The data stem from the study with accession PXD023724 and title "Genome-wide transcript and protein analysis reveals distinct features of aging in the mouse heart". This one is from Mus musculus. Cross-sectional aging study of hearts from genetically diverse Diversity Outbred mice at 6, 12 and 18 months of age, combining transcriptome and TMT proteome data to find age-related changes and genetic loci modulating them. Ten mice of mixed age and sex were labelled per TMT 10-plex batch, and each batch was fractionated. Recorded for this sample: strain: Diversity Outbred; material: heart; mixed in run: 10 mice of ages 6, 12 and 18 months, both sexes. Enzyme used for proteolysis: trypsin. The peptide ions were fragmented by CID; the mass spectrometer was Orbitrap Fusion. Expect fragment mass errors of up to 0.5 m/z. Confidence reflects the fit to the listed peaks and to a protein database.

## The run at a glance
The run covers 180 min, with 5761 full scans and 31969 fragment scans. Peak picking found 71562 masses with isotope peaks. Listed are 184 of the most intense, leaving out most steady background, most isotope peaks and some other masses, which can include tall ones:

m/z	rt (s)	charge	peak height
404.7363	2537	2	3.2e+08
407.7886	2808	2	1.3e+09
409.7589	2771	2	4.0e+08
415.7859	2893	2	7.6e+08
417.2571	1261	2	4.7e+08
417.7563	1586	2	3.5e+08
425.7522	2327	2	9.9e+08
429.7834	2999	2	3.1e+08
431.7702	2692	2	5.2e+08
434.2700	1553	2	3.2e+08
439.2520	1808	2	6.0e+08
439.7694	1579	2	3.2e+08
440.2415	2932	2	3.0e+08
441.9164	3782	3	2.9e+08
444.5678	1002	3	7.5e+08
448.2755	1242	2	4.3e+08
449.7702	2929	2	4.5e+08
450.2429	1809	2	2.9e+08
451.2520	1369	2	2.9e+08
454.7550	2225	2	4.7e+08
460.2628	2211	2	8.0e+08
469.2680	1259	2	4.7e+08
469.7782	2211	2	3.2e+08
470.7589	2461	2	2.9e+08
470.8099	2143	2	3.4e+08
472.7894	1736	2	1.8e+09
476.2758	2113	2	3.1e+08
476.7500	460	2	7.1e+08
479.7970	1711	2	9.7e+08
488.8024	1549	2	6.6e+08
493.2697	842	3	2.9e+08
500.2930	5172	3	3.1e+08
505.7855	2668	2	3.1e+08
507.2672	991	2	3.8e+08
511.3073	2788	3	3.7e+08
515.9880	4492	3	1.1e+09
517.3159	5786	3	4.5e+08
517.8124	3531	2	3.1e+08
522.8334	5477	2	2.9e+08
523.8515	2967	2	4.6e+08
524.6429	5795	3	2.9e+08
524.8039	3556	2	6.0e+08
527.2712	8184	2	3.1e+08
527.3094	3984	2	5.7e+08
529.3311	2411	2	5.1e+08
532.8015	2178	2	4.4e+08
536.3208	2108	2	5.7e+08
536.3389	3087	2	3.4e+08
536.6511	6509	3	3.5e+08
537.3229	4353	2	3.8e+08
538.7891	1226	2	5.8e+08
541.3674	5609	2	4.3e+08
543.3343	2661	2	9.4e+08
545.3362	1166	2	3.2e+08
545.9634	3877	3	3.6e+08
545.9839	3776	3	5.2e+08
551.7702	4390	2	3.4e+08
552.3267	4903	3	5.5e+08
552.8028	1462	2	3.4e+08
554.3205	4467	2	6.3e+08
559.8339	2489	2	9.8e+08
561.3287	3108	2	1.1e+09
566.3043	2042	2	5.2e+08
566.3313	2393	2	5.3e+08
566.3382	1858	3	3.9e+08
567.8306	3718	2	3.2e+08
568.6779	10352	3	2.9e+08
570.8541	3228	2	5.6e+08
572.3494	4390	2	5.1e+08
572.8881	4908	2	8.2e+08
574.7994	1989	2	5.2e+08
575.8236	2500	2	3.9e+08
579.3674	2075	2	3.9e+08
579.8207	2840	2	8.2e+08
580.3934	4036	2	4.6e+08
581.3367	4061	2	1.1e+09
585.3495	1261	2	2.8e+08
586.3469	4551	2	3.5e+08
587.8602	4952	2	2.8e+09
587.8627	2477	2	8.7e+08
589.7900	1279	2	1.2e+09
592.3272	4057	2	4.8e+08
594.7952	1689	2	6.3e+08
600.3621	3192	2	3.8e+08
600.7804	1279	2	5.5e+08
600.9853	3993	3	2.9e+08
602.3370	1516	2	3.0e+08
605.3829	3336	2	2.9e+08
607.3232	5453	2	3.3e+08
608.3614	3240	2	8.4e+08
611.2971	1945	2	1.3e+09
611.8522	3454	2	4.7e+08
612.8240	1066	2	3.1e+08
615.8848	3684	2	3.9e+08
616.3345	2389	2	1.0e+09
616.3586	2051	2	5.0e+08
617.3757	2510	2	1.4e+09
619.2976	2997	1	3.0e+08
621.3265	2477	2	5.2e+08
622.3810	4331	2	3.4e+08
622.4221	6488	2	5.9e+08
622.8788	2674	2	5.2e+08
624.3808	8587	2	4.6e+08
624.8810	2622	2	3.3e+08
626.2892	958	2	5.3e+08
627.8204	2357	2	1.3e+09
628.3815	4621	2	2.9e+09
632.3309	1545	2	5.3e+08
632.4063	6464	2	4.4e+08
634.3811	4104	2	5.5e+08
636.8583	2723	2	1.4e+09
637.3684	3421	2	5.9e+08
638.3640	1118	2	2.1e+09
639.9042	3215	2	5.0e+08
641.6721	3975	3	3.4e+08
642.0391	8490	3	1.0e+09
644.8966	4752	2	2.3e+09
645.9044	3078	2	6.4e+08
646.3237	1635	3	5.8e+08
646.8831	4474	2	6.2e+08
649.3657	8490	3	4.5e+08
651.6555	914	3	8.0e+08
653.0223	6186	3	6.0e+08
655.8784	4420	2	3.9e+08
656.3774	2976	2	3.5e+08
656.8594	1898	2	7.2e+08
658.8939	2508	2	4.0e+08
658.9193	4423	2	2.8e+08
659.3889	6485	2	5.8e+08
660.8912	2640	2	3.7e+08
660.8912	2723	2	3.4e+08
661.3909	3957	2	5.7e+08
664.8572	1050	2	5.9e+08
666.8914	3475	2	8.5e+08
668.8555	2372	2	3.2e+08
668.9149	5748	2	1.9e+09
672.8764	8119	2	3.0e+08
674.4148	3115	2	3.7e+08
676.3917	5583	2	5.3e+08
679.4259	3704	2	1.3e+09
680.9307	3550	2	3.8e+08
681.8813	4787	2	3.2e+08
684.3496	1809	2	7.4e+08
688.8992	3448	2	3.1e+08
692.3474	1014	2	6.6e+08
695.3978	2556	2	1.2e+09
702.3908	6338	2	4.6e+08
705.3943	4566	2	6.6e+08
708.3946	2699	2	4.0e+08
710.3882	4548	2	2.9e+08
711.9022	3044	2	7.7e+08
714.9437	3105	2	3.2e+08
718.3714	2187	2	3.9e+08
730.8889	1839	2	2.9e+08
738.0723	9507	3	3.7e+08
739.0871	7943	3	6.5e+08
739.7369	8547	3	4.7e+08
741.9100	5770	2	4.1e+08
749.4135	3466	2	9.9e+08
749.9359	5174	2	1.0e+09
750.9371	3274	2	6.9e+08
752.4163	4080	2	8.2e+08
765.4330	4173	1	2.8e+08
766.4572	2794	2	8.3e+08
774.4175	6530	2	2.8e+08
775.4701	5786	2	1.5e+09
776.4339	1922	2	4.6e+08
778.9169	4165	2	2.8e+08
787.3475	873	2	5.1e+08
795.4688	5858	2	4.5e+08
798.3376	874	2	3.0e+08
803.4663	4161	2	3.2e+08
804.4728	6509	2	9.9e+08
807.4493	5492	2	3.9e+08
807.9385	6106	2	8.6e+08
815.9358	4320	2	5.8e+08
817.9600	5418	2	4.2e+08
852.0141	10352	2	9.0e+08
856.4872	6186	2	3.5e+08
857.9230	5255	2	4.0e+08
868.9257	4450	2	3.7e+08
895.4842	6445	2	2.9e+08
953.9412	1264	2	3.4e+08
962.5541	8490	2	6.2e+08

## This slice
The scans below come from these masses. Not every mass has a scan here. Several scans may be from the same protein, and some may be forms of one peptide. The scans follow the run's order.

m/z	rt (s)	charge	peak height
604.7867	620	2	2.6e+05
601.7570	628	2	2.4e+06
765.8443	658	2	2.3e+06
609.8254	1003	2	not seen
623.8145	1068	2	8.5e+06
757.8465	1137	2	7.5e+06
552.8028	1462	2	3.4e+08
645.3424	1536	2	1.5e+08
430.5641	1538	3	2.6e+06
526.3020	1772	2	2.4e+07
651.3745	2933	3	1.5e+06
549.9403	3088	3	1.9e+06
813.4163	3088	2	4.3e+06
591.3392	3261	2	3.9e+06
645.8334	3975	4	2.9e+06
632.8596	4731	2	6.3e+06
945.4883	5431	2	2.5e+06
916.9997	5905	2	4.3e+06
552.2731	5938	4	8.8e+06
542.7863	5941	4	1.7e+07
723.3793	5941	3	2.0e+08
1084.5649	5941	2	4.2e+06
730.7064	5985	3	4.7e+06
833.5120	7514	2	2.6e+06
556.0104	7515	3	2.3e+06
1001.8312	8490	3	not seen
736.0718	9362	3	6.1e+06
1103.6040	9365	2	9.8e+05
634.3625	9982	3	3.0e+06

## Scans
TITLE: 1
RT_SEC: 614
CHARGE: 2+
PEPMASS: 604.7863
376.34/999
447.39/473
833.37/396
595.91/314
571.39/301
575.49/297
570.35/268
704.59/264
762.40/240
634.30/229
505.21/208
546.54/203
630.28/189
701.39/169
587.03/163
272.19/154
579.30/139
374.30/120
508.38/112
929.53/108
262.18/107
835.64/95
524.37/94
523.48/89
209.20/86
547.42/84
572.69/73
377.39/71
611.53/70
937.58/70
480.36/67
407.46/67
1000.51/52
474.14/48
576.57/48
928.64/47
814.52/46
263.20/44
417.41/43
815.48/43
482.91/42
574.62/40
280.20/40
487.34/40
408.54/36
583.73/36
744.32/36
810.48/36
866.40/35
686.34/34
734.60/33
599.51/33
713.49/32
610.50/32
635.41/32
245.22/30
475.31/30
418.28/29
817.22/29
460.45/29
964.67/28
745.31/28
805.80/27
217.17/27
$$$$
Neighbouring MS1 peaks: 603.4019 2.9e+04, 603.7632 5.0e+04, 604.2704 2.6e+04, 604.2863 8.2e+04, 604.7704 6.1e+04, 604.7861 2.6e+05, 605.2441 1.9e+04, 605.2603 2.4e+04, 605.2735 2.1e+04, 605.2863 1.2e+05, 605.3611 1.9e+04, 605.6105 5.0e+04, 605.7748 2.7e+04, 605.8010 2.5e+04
Match: DEEMEQAK[TMT6plex]
Confidence: 0.99
From: Myosin-6 (Myh6, Q02566) (or a close relative)
Annotation:
* 376.34 = y1+
* 447.39 = y2+
* 833.37 = b7+
* 595.91 = parent-H2O++
* 575.49 = y3+
* 704.59 = y4+
* 762.40 = b6+
* 634.30 = b5+
* 505.21 = b4+
* 374.30 = b3+
* 835.64 = y5+
* 377.39 = y1+ iso1
* 576.57 = y3+ iso1
* 482.91 = y6++
* 487.34 = b4-H2O+
* 744.32 = b6-H2O+
* 635.41 = b5+ iso1
* 245.22 = b2+
* 964.67 = y6+
* 217.17 = a2+

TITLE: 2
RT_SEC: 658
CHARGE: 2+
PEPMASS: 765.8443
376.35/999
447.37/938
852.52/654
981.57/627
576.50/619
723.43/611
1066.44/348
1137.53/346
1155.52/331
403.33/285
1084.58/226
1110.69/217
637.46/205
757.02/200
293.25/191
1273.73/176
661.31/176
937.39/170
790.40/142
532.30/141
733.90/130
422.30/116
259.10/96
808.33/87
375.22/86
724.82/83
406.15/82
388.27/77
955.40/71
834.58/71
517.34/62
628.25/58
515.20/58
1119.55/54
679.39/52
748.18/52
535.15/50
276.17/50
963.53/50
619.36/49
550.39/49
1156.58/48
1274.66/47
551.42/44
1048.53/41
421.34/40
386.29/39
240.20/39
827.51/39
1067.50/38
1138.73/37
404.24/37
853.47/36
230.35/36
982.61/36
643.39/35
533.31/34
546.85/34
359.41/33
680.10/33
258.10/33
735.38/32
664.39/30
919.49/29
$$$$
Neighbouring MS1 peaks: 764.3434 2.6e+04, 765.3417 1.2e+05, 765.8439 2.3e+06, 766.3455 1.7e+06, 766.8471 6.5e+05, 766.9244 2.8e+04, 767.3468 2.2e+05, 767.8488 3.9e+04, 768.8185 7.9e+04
Match: EQYEEEM[Oxidation]EAK[TMT6plex]
Confidence: 0.99
From: Myosin-6 (Myh6, Q02566)
Annotation:
* 376.35 = y1+
* 447.37 = y2+
* 852.52 = y5+
* 981.57 = y6+
* 576.50 = y3+
* 723.43 = y4+
* 1066.44 = b8-H2O+
* 1137.53 = b9-H2O+
* 1155.52 = b9+
* 403.33 = b3-H2O+
* 1084.58 = b8+
* 1110.69 = y7+
* 637.46 = y8++
* 757.02 = parent-H2O++
* 1273.73 = y8+
* 661.31 = b5-H2O+
* 937.39 = b7-H2O+
* 790.40 = b6-H2O+
* 532.30 = b4-H2O+
* 808.33 = b6+
* 955.40 = b7+
* 834.58 = y5-H2O+
* 679.39 = b5+
* 963.53 = y6-H2O+
* 550.39 = b4+
* 1156.58 = b9+ iso1
* 1274.66 = y8+ iso1
* 421.34 = b3+
* 240.20 = b2-H2O+
* 1138.73 = b9-H2O+ iso1
* 853.47 = y5+ iso1
* 230.35 = a2+
* 982.61 = y6+ iso1
* 359.41 = y1-NH3+
* 258.10 = b2+

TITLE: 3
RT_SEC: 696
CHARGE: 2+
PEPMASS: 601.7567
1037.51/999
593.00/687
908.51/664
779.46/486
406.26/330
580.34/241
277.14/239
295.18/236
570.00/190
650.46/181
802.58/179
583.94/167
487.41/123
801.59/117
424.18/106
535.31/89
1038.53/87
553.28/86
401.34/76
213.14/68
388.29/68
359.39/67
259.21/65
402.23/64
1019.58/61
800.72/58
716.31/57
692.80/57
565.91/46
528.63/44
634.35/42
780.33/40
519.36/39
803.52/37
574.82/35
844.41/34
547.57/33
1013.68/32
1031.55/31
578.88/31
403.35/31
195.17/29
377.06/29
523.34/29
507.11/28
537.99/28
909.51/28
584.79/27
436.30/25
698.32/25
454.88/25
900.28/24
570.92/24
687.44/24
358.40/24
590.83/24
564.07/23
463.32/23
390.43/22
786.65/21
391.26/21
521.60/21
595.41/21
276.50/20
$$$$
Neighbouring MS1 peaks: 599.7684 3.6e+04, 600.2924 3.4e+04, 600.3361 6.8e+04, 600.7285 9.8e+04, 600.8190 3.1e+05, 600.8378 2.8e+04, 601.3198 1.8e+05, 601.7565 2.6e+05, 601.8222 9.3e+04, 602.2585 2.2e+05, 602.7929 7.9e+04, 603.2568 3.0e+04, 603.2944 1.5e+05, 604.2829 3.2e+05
Match: [TMT6plex]-EQYEEEM[Oxidation]
Confidence: 0.99
From: Myosin-6 (Myh6, Q02566)
Annotation:
* 1037.51 = b6+
* 593.00 = parent-H2O++
* 908.51 = b5+
* 779.46 = b4+
* 406.26 = y3-H2O+
* 277.14 = y2-H2O+
* 295.18 = y2+
* 650.46 = b3+
* 487.41 = b2+
* 424.18 = y3+
* 535.31 = y4-H2O+
* 1038.53 = b6+ iso1
* 553.28 = y4+
* 359.39 = b1+
* 1019.58 = b6-H2O+
* 716.31 = y5+
* 780.33 = b4+ iso1
* 844.41 = y6+
* 909.51 = b5+ iso1
* 698.32 = y5-H2O+

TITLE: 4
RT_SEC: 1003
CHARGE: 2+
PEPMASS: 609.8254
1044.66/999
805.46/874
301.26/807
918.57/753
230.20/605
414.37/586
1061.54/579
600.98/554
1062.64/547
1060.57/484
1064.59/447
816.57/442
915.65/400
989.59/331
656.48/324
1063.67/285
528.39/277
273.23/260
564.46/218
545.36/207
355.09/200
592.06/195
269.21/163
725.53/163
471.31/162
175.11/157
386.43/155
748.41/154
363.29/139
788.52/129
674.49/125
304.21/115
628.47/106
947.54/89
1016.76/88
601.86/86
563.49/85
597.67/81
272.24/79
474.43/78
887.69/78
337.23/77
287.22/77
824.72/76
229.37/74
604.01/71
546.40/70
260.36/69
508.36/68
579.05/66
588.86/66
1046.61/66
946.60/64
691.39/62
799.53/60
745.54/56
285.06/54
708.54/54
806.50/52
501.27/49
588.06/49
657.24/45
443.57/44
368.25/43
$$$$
Match: [TMT6plex]-ALGGQC[Carbamidomethyl]VER
Confidence: 0.99
From: Telethonin (Tcap, O70548)
Annotation:
* 1044.66 = b8+
* 805.46 = y7+
* 301.26 = b1+
* 918.57 = y8+
* 414.37 = b2+
* 600.98 = parent-H2O++
* 816.57 = b6+
* 915.65 = b7+
* 656.48 = b5+
* 528.39 = b4+
* 273.23 = a1+ or y4-H2O++
* 545.36 = y4-H2O+
* 471.31 = b3+
* 175.11 = y1+
* 386.43 = a2+
* 748.41 = y6+
* 304.21 = y2+
* 628.47 = a5+
* 563.49 = y4+
* 337.23 = y5-H2O++
* 287.22 = y2-NH3+
* 691.39 = y5+
* 799.53 = b6-NH3+
* 806.50 = y7+ iso1

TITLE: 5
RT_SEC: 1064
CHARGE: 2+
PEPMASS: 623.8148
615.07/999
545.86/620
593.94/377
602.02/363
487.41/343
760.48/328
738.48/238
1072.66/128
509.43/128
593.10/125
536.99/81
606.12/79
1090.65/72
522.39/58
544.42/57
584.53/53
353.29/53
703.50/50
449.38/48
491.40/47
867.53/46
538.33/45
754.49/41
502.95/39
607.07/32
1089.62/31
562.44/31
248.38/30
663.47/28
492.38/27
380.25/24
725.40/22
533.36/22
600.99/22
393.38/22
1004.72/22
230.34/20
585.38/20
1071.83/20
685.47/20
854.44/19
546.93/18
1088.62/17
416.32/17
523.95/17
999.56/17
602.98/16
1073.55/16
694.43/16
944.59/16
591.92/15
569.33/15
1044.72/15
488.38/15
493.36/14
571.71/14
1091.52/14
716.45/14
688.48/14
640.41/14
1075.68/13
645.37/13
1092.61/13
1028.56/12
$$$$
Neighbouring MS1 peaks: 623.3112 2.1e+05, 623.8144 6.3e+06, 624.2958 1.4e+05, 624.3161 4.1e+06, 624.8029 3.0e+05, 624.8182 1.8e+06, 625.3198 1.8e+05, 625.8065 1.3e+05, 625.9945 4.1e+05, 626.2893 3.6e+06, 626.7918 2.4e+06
Match: [TMT6plex]-YETDAIQR and a sodium ion in place of a proton (+21.982 Da), position not fixed by the fragments
Confidence: 0.90
From: Myosin-6 (Myh6, Q02566) (or a close relative)
Annotation:
* 615.07 = parent-H2O++
* 487.41 = y4+
* 760.48 = b4+
* 1072.66 = b7+
* 544.42 = b2+
* 584.53 = y5-H2O+
* 703.50 = y6+
* 393.38 = b1+
* 1073.55 = b7+ iso1
* 944.59 = b6+
* 488.38 = y4+ iso1

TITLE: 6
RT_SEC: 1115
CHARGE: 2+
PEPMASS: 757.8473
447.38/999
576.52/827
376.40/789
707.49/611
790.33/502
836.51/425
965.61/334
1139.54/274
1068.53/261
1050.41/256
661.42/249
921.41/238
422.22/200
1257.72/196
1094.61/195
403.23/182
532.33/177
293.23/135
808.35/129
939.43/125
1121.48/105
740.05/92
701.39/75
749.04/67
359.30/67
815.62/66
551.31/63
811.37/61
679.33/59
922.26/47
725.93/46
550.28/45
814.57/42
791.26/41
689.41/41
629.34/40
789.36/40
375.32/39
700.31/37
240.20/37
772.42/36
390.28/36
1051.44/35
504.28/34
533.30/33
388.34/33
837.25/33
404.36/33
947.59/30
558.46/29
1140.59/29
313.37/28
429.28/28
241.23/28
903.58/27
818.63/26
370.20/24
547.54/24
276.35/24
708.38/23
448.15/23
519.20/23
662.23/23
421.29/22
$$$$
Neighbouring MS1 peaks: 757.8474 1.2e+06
Against scan 2, this peptide measures about 15.99 Da lighter. The peaks in common include that scan's b3+, b4+, b5+, b6+, y1+, y2+ and y3+. Moved by the same mass: that scan's b7+ to 939.43, b8+ to 1068.53, b9+ to 1139.54, y4+ to 707.49, y5+ to 836.51.
Match: EQYEEEMEAK[TMT6plex]
Confidence: 0.99
From: Myosin-6 (Myh6, Q02566)
Annotation:
* 447.38 = y2+
* 576.52 = y3+
* 376.40 = y1+
* 707.49 = y4+
* 790.33 = b6-H2O+
* 836.51 = y5+
* 965.61 = y6+
* 1139.54 = b9+
* 1068.53 = b8+
* 1050.41 = b8-H2O+
* 661.42 = b5-H2O+
* 921.41 = b7-H2O+
* 1257.72 = y8+
* 1094.61 = y7+
* 403.23 = b3-H2O+
* 532.33 = b4-H2O+
* 808.35 = b6+
* 939.43 = b7+
* 1121.48 = b9-H2O+
* 749.04 = parent-H2O++
* 359.30 = y1-NH3+
* 679.33 = b5+
* 922.26 = b7-H2O+ iso1
* 550.28 = b4+
* 791.26 = b6-H2O+ iso1
* 689.41 = y4-H2O+
* 240.20 = b2-H2O+
* 947.59 = y6-H2O+
* 558.46 = y3-H2O+
* 1140.59 = b9+ iso1
* 708.38 = y4+ iso1
* 662.23 = b5-H2O+ iso1
* 421.29 = b3+

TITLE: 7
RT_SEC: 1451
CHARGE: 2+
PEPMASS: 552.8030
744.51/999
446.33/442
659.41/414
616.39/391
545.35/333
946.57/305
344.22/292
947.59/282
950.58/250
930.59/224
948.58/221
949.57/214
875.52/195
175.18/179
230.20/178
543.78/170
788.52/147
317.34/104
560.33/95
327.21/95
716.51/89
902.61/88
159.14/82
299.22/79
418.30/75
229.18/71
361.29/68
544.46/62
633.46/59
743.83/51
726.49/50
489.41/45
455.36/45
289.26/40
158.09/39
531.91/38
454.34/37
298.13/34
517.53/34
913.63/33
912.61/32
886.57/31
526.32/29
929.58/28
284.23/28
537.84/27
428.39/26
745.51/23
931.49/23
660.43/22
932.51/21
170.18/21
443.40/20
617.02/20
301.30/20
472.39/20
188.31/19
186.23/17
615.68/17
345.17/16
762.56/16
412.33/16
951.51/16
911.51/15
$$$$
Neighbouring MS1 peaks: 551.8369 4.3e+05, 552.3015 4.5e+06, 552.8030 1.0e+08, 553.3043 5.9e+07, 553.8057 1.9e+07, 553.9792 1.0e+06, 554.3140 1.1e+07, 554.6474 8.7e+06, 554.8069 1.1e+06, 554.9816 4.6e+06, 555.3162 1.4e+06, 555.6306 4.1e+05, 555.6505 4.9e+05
Match: [TMT6plex]-SEVAQWR
Confidence: 0.99
From: Myosin-6 (Myh6, Q02566) (or a close relative)
Annotation:
* 744.51 = b5+
* 446.33 = b2+
* 659.41 = y5+
* 616.39 = b4+
* 545.35 = b3+
* 344.22 = y2-NH3+
* 930.59 = b6+
* 175.18 = y1+
* 543.78 = parent-H2O++
* 788.52 = y6+
* 317.34 = b1+
* 560.33 = y4+
* 716.51 = a5+
* 902.61 = a6+
* 159.14 = W immonium
* 418.30 = a2+
* 361.29 = y2+
* 726.49 = b5-H2O+
* 489.41 = y3+
* 289.26 = a1+
* 158.09 = y1-NH3+
* 517.53 = a3+
* 913.63 = b6-NH3+
* 912.61 = b6-H2O+
* 428.39 = b2-H2O+
* 745.51 = b5+ iso1
* 931.49 = b6+ iso1
* 660.43 = y5+ iso1

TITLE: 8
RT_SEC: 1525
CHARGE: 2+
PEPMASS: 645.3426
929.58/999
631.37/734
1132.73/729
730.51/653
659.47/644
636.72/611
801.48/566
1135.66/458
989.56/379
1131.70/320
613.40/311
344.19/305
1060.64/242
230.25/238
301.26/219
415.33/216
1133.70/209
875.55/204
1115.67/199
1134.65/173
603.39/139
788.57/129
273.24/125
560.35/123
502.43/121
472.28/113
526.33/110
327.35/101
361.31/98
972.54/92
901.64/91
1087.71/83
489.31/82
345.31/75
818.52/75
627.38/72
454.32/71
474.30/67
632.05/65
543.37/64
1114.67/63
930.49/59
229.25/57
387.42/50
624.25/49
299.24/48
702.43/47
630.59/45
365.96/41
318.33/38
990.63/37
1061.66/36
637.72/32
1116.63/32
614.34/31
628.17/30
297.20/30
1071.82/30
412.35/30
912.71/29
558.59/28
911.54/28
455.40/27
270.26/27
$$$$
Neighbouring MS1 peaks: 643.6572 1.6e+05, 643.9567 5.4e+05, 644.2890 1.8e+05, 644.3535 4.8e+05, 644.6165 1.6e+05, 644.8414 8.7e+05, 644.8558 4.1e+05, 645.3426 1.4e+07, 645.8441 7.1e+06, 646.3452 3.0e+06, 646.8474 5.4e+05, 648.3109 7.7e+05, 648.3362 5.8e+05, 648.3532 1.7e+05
Compared with scan 7, this peptide measures about 185.08 Da heavier. Recurring here: that scan's y2+, y3+, y4+, y5+ and y6+. Shifted by that mass: that scan's b1+ to 502.43 (b3+ here), b2+ to 631.37 (b4+ here), b3+ to 730.51 (b5+ here), b4+ to 801.48 (b6+ here), b5+ to 929.58 (b7+ here).
Match: [TMT6plex]-ANSEVAQWR
Confidence: 0.99
From: Myosin-6 (Myh6, Q02566) (or a close relative)
Annotation:
* 929.58 = b7+
* 631.37 = b4+
* 730.51 = b5+
* 659.47 = y5+
* 636.72 = parent-H2O++
* 801.48 = b6+
* 989.56 = y8+
* 613.40 = b4-H2O+
* 301.26 = b1+
* 415.33 = b2+
* 875.55 = y7+
* 1115.67 = b8+
* 603.39 = a4+
* 788.57 = y6+
* 273.24 = a1+
* 560.35 = y4+
* 502.43 = b3+
* 472.28 = y3-NH3+
* 361.31 = y2+
* 972.54 = y8-NH3+
* 1087.71 = a8+
* 489.31 = y3+
* 474.30 = a3+
* 543.37 = y4-NH3+
* 930.49 = b7+ iso1
* 387.42 = a2+
* 990.63 = y8+ iso1
* 1116.63 = b8+ iso1
* 911.54 = b7-H2O+

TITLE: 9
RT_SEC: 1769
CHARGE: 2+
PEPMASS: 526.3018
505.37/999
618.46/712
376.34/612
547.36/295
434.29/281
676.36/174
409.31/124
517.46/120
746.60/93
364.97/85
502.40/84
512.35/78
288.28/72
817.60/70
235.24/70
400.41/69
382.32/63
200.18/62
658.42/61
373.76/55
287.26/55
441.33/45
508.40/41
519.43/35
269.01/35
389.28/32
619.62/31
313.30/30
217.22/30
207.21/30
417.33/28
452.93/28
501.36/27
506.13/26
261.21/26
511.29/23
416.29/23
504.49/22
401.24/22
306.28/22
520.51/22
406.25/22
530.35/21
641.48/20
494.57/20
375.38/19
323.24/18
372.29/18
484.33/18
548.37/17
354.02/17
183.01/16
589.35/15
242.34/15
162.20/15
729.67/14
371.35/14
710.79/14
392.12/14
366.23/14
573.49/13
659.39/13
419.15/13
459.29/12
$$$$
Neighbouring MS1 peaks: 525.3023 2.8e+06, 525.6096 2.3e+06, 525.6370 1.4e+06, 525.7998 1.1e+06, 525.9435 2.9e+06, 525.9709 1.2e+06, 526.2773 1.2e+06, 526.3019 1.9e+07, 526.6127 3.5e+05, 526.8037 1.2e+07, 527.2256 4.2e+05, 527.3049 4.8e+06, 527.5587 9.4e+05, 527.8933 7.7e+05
Match: FSAQLEK[TMT6plex]
Confidence: 0.99
From: Glycogen phosphorylase, brain form (Pygb, Q8CI94)
Annotation:
* 505.37 = y2+
* 618.46 = y3+
* 376.34 = y1+
* 547.36 = b5+
* 434.29 = b4+
* 676.36 = b6+
* 409.31 = y5++
* 517.46 = parent-H2O++
* 746.60 = y4+
* 364.97 = y4-H2O++
* 288.28 = b3-H2O+
* 817.60 = y5+
* 235.24 = b2+
* 658.42 = b6-H2O+
* 373.76 = y4++
* 619.62 = y3+ iso1
* 217.22 = b2-H2O+
* 207.21 = a2+
* 417.33 = b4-NH3+
* 452.93 = y6++
* 416.29 = b4-H2O+
* 306.28 = b3+
* 406.25 = a4+
* 530.35 = b5-NH3+
* 548.37 = b5+ iso1

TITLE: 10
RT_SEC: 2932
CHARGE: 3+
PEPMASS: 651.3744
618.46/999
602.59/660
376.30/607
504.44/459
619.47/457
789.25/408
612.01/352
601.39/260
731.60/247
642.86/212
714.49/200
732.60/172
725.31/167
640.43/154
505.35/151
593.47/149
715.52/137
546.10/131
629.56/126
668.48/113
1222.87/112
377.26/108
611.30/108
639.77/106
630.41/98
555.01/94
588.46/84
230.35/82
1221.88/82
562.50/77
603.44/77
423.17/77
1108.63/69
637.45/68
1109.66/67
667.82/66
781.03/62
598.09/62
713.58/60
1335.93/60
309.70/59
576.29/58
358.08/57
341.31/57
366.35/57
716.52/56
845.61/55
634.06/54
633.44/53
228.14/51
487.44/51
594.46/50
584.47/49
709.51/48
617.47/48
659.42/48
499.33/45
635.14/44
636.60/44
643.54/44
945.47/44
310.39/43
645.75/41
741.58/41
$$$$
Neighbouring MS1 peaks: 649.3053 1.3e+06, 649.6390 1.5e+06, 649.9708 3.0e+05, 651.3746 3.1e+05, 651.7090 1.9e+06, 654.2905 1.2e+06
Match: VQLLHSQNTSLINQK[TMT6plex]
Confidence: 0.99
From: Myosin-6 (Myh6, Q02566) (or a close relative)
Annotation:
* 618.46 = y3+
* 602.59 = b11-H2O++
* 376.30 = y1+
* 504.44 = y2+
* 619.47 = y3+ iso1
* 789.25 = b14++
* 601.39 = y3-NH3+
* 731.60 = y4+
* 714.49 = y4-NH3+
* 725.31 = b13++
* 505.35 = y2+ iso1
* 546.10 = b10-H2O++
* 377.26 = y1+ iso1
* 611.30 = b11++
* 555.01 = b10++
* 1221.88 = b11+
* 1108.63 = b10+
* 713.58 = y4-H2O+
* 341.31 = b3+
* 366.35 = y4++
* 228.14 = b2+
* 487.44 = y2-NH3+

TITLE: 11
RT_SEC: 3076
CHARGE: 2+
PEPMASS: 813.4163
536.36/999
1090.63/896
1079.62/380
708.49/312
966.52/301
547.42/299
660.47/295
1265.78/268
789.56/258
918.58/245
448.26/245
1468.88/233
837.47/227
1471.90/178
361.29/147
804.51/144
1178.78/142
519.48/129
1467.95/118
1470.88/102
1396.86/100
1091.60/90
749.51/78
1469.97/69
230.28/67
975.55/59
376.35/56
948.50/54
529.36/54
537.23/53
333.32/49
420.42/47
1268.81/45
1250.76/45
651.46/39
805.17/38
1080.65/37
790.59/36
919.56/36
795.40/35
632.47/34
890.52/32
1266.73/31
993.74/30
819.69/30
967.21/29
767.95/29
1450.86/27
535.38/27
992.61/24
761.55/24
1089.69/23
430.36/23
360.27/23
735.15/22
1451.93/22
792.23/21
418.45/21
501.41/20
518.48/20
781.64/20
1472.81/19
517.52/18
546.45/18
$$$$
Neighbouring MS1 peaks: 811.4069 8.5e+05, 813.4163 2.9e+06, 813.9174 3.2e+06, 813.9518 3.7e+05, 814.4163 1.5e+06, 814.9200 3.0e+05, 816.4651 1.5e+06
Match: [TMT6plex]-MSVIEEGDC[Carbamidomethyl]K[TMT6plex]
Confidence: 0.99
From: Glycogen phosphorylase, brain form (Pygb, Q8CI94)
Annotation:
* 536.36 = y2+
* 1090.63 = b8+
* 1079.62 = y7+
* 708.49 = y4+
* 966.52 = y6+
* 547.42 = b3+
* 660.47 = b4+
* 1265.78 = y9+
* 789.56 = b5+
* 918.58 = b6+
* 448.26 = b2+
* 837.47 = y5+
* 361.29 = b1+
* 804.51 = parent-H2O++
* 1178.78 = y8+
* 519.48 = a3+
* 1091.60 = b8+ iso1
* 975.55 = b7+
* 376.35 = y1+
* 948.50 = y6-H2O+
* 529.36 = b3-H2O+
* 537.23 = y2+ iso1
* 333.32 = a1+
* 420.42 = a2+
* 1250.76 = b9+
* 651.46 = y3+
* 1080.65 = y7+ iso1
* 790.59 = b5+ iso1
* 919.56 = b6+ iso1
* 632.47 = a4+
* 890.52 = a6+
* 1266.73 = y9+ iso1
* 761.55 = a5+
* 430.36 = b2-H2O+
* 518.48 = y2-H2O+

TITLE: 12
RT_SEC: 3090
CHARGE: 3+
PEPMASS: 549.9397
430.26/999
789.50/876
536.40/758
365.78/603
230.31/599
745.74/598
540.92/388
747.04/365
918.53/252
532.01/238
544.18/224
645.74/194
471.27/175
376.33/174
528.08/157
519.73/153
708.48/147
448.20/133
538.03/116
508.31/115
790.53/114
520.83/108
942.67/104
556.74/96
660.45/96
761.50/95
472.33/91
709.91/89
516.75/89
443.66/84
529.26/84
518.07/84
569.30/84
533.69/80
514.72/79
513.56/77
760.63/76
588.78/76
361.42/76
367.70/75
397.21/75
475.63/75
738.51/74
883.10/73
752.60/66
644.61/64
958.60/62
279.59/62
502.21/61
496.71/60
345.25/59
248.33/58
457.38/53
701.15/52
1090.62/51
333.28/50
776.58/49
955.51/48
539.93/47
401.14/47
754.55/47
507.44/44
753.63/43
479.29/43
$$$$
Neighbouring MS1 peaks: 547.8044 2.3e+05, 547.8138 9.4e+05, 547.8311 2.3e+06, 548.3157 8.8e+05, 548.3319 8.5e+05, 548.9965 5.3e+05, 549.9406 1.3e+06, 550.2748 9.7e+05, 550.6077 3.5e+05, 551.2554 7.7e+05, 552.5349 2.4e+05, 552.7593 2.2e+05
Against scan 11, this peptide measures about 21.98 Da heavier. Recurring here: that scan's b2+, b4+, b5+, b6+, y1+ and y2+.
Match: [TMT6plex]-MSVIEEGDC[Carbamidomethyl]K[TMT6plex] with a sodium ion in place of a proton (+21.982 Da) (unlocalised)
Confidence: 0.90
From: Glycogen phosphorylase, brain form (Pygb, Q8CI94)
Annotation:
* 430.26 = y5++
* 789.50 = b5+
* 536.40 = y2+
* 365.78 = y4++
* 918.53 = b6+
* 544.18 = parent-H2O+++
* 376.33 = y1+
* 448.20 = b2+
* 790.53 = b5+ iso1
* 556.74 = b8++
* 660.45 = b4+
* 333.28 = a1+
* 479.29 = b7-H2O++

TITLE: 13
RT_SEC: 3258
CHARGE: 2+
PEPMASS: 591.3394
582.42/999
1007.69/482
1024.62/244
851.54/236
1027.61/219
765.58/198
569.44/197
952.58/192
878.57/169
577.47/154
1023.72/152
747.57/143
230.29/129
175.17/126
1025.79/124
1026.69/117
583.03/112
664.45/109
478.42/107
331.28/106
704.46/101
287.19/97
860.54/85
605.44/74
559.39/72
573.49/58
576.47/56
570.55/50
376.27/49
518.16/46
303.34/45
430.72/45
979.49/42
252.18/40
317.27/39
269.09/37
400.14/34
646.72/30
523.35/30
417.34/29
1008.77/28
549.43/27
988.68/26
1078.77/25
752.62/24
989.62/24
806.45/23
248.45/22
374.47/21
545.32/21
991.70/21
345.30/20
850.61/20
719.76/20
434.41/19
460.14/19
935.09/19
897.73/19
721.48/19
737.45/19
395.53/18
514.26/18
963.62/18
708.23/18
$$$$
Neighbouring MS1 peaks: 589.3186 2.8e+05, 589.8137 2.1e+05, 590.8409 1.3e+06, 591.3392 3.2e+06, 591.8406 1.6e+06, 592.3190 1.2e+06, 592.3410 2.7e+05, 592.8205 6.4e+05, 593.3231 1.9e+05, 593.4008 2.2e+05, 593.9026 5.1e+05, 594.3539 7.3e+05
Match: [TMT6plex]-TFVSTLER
Confidence: 0.99
From: Myosin XVIIIb (Myo18b, E9PV66)
Annotation:
* 582.42 = parent-H2O++
* 1007.69 = b7+
* 851.54 = y7+
* 765.58 = b5+
* 878.57 = b6+
* 577.47 = b3+
* 747.57 = b5-H2O+
* 175.17 = y1+
* 664.45 = b4+
* 478.42 = b2+
* 331.28 = b1+
* 704.46 = y6+
* 287.19 = y2-NH3+
* 860.54 = b6-H2O+
* 605.44 = y5+
* 559.39 = b3-H2O+
* 303.34 = a1+
* 417.34 = y3+
* 1008.77 = b7+ iso1
* 549.43 = a3+

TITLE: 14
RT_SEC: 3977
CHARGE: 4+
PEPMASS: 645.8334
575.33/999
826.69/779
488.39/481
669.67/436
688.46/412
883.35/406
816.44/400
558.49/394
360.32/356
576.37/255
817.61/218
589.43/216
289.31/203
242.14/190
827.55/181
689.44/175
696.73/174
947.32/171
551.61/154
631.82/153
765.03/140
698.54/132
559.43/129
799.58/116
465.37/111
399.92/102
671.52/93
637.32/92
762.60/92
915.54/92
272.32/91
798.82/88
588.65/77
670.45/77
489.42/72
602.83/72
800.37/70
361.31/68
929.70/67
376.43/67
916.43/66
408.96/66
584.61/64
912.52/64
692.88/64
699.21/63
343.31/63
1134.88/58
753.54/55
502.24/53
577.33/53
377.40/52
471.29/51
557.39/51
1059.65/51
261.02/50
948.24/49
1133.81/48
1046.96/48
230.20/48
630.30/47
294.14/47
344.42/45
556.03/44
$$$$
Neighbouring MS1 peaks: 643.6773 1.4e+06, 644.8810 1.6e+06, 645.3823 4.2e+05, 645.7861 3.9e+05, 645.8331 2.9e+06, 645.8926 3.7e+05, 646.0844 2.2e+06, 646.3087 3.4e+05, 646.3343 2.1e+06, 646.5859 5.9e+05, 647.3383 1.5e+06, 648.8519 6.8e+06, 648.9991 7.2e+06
Match: [TMT6plex]-K[TMT6plex]M[Oxidation]EGDLNEMEIQLSQANR
Confidence: 0.98
From: Myosin-6 (Myh6, Q02566)
Annotation:
* 575.33 = y5+
* 826.69 = b10++
* 488.39 = y4+
* 688.46 = y6+
* 883.35 = b11++
* 816.44 = y7+
* 360.32 = y3+
* 576.37 = y5+ iso1
* 817.61 = y7+ iso1
* 289.31 = y2+
* 689.44 = y6+ iso1
* 696.73 = b8++
* 947.32 = b12++
* 799.58 = y7-NH3+
* 465.37 = y8++
* 671.52 = y6-NH3+
* 272.32 = y2-NH3+
* 489.42 = y4+ iso1
* 361.31 = y3+ iso1
* 929.70 = y8+
* 408.96 = y7++
* 343.31 = y3-NH3+
* 471.29 = y4-NH3+
* 557.39 = y5-H2O+

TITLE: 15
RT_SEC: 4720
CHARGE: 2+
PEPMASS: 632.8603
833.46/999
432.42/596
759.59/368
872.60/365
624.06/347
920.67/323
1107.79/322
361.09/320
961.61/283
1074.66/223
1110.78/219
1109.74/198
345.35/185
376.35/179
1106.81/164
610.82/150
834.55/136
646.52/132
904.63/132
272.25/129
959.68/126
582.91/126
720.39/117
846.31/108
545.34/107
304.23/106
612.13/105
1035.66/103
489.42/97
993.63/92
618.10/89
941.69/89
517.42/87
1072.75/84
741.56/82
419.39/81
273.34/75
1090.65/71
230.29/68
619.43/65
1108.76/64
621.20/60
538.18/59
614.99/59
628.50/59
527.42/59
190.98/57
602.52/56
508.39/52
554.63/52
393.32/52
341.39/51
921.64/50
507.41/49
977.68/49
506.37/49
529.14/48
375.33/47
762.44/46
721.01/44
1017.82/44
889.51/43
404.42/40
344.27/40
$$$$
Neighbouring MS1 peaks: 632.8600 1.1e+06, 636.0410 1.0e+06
Match: [TMT6plex]-DSITLISMR
Confidence: 0.99
From: Endothelial cell-specific chemotaxis regulator (Ecscr, Q3TZW0)
Annotation:
* 833.46 = y7+
* 432.42 = b2+
* 759.59 = b5+
* 872.60 = b6+
* 624.06 = parent-H2O++
* 920.67 = y8+
* 361.09 = y6++
* 345.35 = b1+
* 376.35 = y3-NH3+
* 834.55 = y7+ iso1
* 646.52 = b4+
* 959.68 = b7+
* 720.39 = y6+
* 545.34 = b3+
* 489.42 = y4-NH3+
* 941.69 = b7-H2O+
* 517.42 = a3+
* 1072.75 = b8-H2O+
* 741.56 = b5-H2O+
* 1090.65 = b8+
* 619.43 = y5+
* 628.50 = b4-H2O+
* 527.42 = b3-H2O+
* 602.52 = y5-NH3+
* 393.32 = y3+
* 921.64 = y8+ iso1
* 506.37 = y4+
* 375.33 = y3-H2O+
* 404.42 = a2+

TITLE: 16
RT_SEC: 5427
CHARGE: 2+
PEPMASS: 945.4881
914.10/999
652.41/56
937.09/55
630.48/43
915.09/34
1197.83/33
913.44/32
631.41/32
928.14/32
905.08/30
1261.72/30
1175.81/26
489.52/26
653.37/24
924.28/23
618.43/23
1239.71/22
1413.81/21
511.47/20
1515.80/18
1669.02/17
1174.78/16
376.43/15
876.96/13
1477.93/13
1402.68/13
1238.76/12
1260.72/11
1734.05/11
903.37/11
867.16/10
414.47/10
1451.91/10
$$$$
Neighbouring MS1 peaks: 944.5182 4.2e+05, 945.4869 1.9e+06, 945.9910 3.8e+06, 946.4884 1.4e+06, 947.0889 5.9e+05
Match: [TMT6plex]-AITDAAMM[Oxidation]AEELK[TMT6plex] with a sodium ion in place of a proton (+21.982 Da); the site is not settled
Confidence: 0.35
Other possibilities: anything else (confidence 0.65)
From: Myosin-6 (Myh6, Q02566) (or a close relative), if the peptide is right
Annotation:
* 630.48 = b4+
* 489.52 = y2+
* 618.43 = y3+
* 376.43 = y1+
* 414.47 = b2+

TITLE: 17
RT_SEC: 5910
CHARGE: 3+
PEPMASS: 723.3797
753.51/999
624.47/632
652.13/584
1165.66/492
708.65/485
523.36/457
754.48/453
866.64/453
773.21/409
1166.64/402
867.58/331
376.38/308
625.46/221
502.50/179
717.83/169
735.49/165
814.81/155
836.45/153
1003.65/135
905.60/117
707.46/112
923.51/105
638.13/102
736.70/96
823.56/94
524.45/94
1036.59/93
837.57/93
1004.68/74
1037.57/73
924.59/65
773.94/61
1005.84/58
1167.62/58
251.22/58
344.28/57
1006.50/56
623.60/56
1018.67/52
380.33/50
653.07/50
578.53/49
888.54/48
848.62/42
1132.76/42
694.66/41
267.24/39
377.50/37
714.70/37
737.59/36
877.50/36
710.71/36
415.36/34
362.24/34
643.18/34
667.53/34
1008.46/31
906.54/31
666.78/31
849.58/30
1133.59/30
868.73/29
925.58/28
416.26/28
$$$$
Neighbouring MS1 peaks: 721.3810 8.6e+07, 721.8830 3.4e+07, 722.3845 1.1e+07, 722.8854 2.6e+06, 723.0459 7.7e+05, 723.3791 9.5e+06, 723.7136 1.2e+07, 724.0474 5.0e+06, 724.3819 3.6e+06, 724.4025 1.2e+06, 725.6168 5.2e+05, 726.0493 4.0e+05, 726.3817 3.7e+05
Match: [TMT6plex]-NAYEESLEHLETFK[TMT6plex]
Confidence: 0.99
From: Myosin-6 (Myh6, Q02566) (or a close relative)
Annotation:
* 753.51 = y4+
* 624.47 = y3+
* 652.13 = b9++
* 1165.66 = b8+
* 708.65 = b10++
* 523.36 = y2+
* 754.48 = y4+ iso1
* 866.64 = y5+
* 773.21 = b11++
* 1166.64 = b8+ iso1
* 376.38 = y1+
* 625.46 = y3+ iso1
* 502.50 = y6++
* 717.83 = parent-H2O+++
* 735.49 = y4-H2O+
* 814.81 = b12-H2O++ or b12-NH3++
* 836.45 = b5+
* 1003.65 = y6+
* 707.46 = b4+
* 923.51 = b6+
* 823.56 = b12++
* 524.45 = y2+ iso1
* 1036.59 = b7+
* 837.57 = b5+ iso1
* 1004.68 = y6+ iso1
* 1037.57 = b7+ iso1
* 924.59 = b6+ iso1
* 344.28 = b1+
* 623.60 = y8++
* 1018.67 = b7-H2O+
* 578.53 = b3+
* 848.62 = y5-H2O+
* 1132.76 = y7+
* 377.50 = y1+ iso1
* 877.50 = y12++
* 415.36 = b2+
* 1133.59 = y7+ iso1

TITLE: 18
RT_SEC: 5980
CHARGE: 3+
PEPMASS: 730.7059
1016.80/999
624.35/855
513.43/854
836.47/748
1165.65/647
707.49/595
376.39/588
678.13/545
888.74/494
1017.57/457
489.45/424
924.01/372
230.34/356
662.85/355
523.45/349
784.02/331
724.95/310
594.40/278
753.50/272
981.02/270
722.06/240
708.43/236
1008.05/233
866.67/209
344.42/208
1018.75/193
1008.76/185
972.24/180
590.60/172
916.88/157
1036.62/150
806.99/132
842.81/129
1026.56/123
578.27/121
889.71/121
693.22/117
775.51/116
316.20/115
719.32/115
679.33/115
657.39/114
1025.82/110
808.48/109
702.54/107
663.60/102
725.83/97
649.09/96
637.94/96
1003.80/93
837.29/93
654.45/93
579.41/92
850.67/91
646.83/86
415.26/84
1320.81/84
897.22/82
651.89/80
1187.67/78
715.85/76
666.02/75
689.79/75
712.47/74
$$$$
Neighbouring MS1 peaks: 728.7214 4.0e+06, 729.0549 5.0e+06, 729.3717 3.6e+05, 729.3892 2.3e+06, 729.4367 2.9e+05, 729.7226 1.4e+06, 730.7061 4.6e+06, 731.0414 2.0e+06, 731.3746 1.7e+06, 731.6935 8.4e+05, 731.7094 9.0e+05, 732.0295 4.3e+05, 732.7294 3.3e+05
Match: not identified

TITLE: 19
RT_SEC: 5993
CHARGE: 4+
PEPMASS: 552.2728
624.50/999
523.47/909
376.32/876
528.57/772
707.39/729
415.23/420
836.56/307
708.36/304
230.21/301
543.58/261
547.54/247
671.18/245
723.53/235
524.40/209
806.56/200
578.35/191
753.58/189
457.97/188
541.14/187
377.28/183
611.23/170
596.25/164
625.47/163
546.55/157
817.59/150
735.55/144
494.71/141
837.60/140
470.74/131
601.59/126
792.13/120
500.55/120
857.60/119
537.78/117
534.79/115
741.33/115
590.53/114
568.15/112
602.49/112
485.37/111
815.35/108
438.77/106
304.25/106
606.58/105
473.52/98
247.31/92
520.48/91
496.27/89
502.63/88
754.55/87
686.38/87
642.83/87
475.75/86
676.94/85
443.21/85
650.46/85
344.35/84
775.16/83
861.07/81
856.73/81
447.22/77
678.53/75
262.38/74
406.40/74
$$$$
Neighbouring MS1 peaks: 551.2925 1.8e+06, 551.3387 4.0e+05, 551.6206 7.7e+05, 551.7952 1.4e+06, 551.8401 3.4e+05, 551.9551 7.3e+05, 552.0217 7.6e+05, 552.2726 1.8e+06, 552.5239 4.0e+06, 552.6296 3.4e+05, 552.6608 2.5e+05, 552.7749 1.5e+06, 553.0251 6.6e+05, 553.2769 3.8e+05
Compared with scan 17, the neutral mass is about 37.94 Da heavier. The peaks in common include scan 17's b2+, b3+, b4+, b5+, y1+, y2+, y3+ and y4+. Shifted by that mass, divided by the ion's charge: that scan's b11++ to 792.13.
Match: [TMT6plex]-NAYEESLEHLETFK[TMT6plex] plus a calcium ion in place of two protons (+37.947 Da), site not determined
Confidence: 0.90
From: Myosin-6 (Myh6, Q02566) (or a close relative)
Annotation:
* 624.50 = y3+
* 523.47 = y2+
* 376.32 = y1+
* 707.39 = b4+
* 415.23 = b2+
* 836.56 = b5+
* 708.36 = b4+ iso1
* 524.40 = y2+ iso1
* 578.35 = b3+
* 753.58 = y4+
* 377.28 = y1+ iso1
* 625.47 = y3+ iso1
* 837.60 = b5+ iso1
* 792.13 = b11++
* 754.55 = y4+ iso1
* 344.35 = b1+
* 262.38 = y2++

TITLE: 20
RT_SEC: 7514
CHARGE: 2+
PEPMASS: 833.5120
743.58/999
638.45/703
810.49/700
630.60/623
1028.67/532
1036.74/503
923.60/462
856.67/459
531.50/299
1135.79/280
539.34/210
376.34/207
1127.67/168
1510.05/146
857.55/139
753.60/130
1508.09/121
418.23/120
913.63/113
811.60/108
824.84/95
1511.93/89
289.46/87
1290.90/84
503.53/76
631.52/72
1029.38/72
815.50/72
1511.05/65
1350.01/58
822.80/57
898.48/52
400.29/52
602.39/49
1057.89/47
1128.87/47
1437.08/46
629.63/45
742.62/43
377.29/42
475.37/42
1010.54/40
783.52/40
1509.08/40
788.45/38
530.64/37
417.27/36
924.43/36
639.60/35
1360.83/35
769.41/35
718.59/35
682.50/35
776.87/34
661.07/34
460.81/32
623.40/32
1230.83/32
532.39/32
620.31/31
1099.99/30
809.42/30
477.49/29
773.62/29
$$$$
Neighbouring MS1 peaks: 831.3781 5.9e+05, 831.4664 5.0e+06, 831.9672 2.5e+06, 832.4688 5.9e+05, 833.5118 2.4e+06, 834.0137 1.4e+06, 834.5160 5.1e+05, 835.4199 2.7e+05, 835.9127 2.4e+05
Match: [TMT6plex]-STLVLIGDVYK[TMT6plex]
Confidence: 0.99
From: Myomesin-1 (Myom1, Q62234)
Annotation:
* 743.58 = b5+
* 638.45 = y3+
* 810.49 = y5+
* 630.60 = b4+
* 1028.67 = b8+
* 1036.74 = y7+
* 923.60 = y6+
* 856.67 = b6+
* 531.50 = b3+
* 1135.79 = y8+
* 539.34 = y2+
* 376.34 = y1+
* 1127.67 = b9+
* 857.55 = b6+ iso1
* 753.60 = y4+
* 418.23 = b2+
* 913.63 = b7+
* 811.60 = y5+ iso1
* 824.84 = parent-H2O++
* 289.46 = a1+
* 1290.90 = b10+
* 503.53 = a3+
* 631.52 = b4+ iso1
* 1350.01 = y10+
* 400.29 = b2-H2O+
* 602.39 = a4+
* 377.29 = y1+ iso1
* 924.43 = y6+ iso1
* 639.60 = y3+ iso1
* 1230.83 = y9-H2O+
* 532.39 = b3+ iso1

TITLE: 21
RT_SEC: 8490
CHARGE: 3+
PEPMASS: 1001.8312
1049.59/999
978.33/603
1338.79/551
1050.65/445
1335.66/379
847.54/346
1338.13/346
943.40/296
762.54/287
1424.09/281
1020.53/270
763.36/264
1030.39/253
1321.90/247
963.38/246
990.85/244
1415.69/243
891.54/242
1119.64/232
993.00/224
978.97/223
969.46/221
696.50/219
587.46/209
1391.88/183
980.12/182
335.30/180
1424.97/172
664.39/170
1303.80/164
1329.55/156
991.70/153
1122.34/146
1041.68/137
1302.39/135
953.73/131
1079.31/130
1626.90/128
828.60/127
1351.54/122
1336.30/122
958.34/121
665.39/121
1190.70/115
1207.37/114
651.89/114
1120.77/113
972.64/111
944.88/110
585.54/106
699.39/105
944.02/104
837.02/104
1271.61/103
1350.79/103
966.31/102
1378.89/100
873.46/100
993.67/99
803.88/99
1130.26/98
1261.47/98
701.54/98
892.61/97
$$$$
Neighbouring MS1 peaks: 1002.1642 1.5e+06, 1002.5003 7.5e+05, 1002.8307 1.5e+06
Match: [TMT6plex]-K[TMT6plex]MESDLTQLQTEVEEAVQEC[Carbamidomethyl]R and a sodium ion in place of a proton (+21.982 Da), position not fixed by the fragments
Confidence: 0.40
Other possibilities: anything else (confidence 0.60)
From: Myosin-6 (Myh6, Q02566), if the peptide is right
Annotation:
* 1049.59 = b5+
* 978.33 = y16++
* 1050.65 = b5+ iso1
* 1335.66 = b19++
* 847.54 = b3+
* 943.40 = b12++
* 762.54 = y6+
* 1020.53 = y8+
* 891.54 = y7+
* 1119.64 = y9+
* 993.00 = b13++
* 696.50 = b8++
* 587.46 = b1+
* 1391.88 = b8+
* 335.30 = y2+
* 1079.31 = y18++
* 1120.77 = y9+ iso1
* 873.46 = y7-H2O+
* 701.54 = b2-NH3+
* 892.61 = y7+ iso1

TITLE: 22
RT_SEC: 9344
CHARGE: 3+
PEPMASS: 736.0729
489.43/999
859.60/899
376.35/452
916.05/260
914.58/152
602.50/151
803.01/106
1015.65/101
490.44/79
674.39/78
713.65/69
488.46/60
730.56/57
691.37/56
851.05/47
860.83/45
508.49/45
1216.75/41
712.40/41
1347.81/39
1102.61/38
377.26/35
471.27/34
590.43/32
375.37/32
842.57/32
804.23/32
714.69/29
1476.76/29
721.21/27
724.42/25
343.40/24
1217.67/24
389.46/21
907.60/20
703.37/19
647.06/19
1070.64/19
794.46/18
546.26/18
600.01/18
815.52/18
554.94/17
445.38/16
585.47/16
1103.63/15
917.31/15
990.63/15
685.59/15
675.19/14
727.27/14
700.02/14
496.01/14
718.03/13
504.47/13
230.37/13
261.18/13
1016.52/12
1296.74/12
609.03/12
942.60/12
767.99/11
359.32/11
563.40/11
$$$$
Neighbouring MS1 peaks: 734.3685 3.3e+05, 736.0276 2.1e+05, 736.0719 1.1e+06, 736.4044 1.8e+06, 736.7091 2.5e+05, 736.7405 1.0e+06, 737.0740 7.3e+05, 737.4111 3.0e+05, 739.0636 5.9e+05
Match: [TMT6plex]-LELDDVTSNMEQIIK[TMT6plex]
Confidence: 0.99
From: Myosin-6 (Myh6, Q02566) (or a close relative)
Annotation:
* 489.43 = y2+
* 859.60 = y5+
* 376.35 = y1+
* 916.05 = b14++
* 914.58 = b6+
* 602.50 = y3+
* 1015.65 = b7+
* 490.44 = y2+ iso1
* 674.39 = b10++
* 730.56 = y4+
* 508.49 = b7++
* 1216.75 = b9+
* 1347.81 = b10+
* 1102.61 = b8+
* 377.26 = y1+ iso1
* 842.57 = y5-NH3+
* 1476.76 = b11+
* 343.40 = b1+
* 1217.67 = b9+ iso1
* 815.52 = b5+
* 1103.63 = b8+ iso1
* 1016.52 = b7+ iso1

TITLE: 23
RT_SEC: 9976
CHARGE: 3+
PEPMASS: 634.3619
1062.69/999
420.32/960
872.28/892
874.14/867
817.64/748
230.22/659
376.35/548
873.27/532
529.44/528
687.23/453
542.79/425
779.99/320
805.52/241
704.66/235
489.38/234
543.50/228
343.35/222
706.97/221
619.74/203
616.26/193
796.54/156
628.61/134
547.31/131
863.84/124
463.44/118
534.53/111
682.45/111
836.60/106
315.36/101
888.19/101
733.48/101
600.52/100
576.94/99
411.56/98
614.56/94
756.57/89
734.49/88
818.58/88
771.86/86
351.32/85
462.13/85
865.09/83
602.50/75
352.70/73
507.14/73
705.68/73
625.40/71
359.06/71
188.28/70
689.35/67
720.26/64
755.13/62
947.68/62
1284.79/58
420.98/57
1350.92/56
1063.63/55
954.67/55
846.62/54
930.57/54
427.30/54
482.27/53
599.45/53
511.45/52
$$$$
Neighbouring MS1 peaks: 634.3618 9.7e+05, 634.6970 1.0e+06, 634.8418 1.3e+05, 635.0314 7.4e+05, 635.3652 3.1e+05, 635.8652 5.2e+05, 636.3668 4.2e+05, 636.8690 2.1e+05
Match: [TMT6plex]-IGEGFLTDLSQLK[TMT6plex] + a sodium ion in place of a proton (+21.982 Da) (site open)
Confidence: 0.90
From: Glycogen phosphorylase, brain form (Pygb, Q8CI94)
Annotation:
* 817.64 = y5+
* 376.35 = y1+
* 529.44 = b3+
* 687.23 = y10++
* 542.79 = b8++
* 779.99 = y12++
* 704.66 = y4+
* 489.38 = y2+
* 343.35 = b1+
* 706.97 = b11++
* 628.61 = parent-H2O+++
* 315.36 = a1+
* 733.48 = b5+
* 600.52 = y3-NH3+
* 818.58 = y5+ iso1
* 705.68 = y4+ iso1
* 947.68 = b7+
* 1284.79 = b10+
* 954.67 = y6+
* 846.62 = b6+
* 511.45 = b3-H2O+

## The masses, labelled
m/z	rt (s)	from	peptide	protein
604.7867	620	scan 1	DEEMEQAK[TMT6plex]	Myh6 (or a close relative)
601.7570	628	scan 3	[TMT6plex]-EQYEEEM[Oxidation]	Myh6
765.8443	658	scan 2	EQYEEEM[Oxidation]EAK[TMT6plex]	Myh6
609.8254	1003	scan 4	[TMT6plex]-ALGGQC[Carbamidomethyl]VER	Tcap
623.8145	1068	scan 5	[TMT6plex]-YETDAIQR, carrying a sodium ion in place of a proton (+21.982 Da) at an undetermined site	Myh6 (or a close relative)
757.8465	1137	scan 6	EQYEEEMEAK[TMT6plex]	Myh6
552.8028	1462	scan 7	[TMT6plex]-SEVAQWR	Myh6 (or a close relative)
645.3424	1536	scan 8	[TMT6plex]-ANSEVAQWR	Myh6 (or a close relative)
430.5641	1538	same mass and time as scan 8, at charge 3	[TMT6plex]-ANSEVAQWR	Myh6 (or a close relative)
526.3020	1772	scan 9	FSAQLEK[TMT6plex]	Pygb
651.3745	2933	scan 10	VQLLHSQNTSLINQK[TMT6plex]	Myh6 (or a close relative)
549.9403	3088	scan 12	[TMT6plex]-MSVIEEGDC[Carbamidomethyl]K[TMT6plex] with a sodium ion in place of a proton (+21.982 Da) (unlocalised)	Pygb
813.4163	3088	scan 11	[TMT6plex]-MSVIEEGDC[Carbamidomethyl]K[TMT6plex]	Pygb
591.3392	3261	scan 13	[TMT6plex]-TFVSTLER	Myo18b
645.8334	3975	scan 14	[TMT6plex]-K[TMT6plex]M[Oxidation]EGDLNEMEIQLSQANR	Myh6
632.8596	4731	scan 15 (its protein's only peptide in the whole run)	[TMT6plex]-DSITLISMR	Ecscr (rests on one peptide)
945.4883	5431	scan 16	[TMT6plex]-AITDAAMM[Oxidation]AEELK[TMT6plex] with a sodium ion in place of a proton (+21.982 Da) (unlocalised) (only a guess)	Myh6 (or a close relative), if the peptide is right
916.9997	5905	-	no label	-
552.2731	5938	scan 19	[TMT6plex]-NAYEESLEHLETFK[TMT6plex] with a calcium ion in place of two protons (+37.947 Da); the site is not settled	Myh6 (or a close relative)
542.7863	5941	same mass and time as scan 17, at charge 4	[TMT6plex]-NAYEESLEHLETFK[TMT6plex]	Myh6 (or a close relative)
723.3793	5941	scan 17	[TMT6plex]-NAYEESLEHLETFK[TMT6plex]	Myh6 (or a close relative)
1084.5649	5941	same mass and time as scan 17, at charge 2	[TMT6plex]-NAYEESLEHLETFK[TMT6plex]	Myh6 (or a close relative)
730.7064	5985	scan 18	no label	-
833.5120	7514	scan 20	[TMT6plex]-STLVLIGDVYK[TMT6plex]	Myom1
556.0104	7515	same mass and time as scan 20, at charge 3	[TMT6plex]-STLVLIGDVYK[TMT6plex]	Myom1
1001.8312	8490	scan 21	[TMT6plex]-K[TMT6plex]MESDLTQLQTEVEEAVQEC[Carbamidomethyl]R with a sodium ion in place of a proton (+21.982 Da); the site is not settled (only a guess)	Myh6, if the peptide is right
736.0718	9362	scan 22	[TMT6plex]-LELDDVTSNMEQIIK[TMT6plex]	Myh6 (or a close relative)
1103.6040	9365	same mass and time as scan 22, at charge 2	[TMT6plex]-LELDDVTSNMEQIIK[TMT6plex]	Myh6 (or a close relative)
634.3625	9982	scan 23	[TMT6plex]-IGEGFLTDLSQLK[TMT6plex] with a sodium ion in place of a proton (+21.982 Da); the site is not settled	Pygb

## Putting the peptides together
- Scans 1, 2, 3, 5, 6, 7, 8, 10, 14, 17, 19 and 22: 10 peptides of Myosin-6 (Myh6, Q02566). These scans cover residues 1228-1242, 1347-1356, 1366-1374, 1377-1384, 1488-1501, 1582-1589, 1619-1636 and 1715-1729 of its 1938 residues. 7 of the peptides could also come from a close relative. Scans 16 and 21 may belong here too.
- Scans 9, 11, 12 and 23: 3 peptides of Glycogen phosphorylase, brain form (Pygb, Q8CI94). These scans cover residues 429-438, 508-520 and 546-552 of its 843 residues.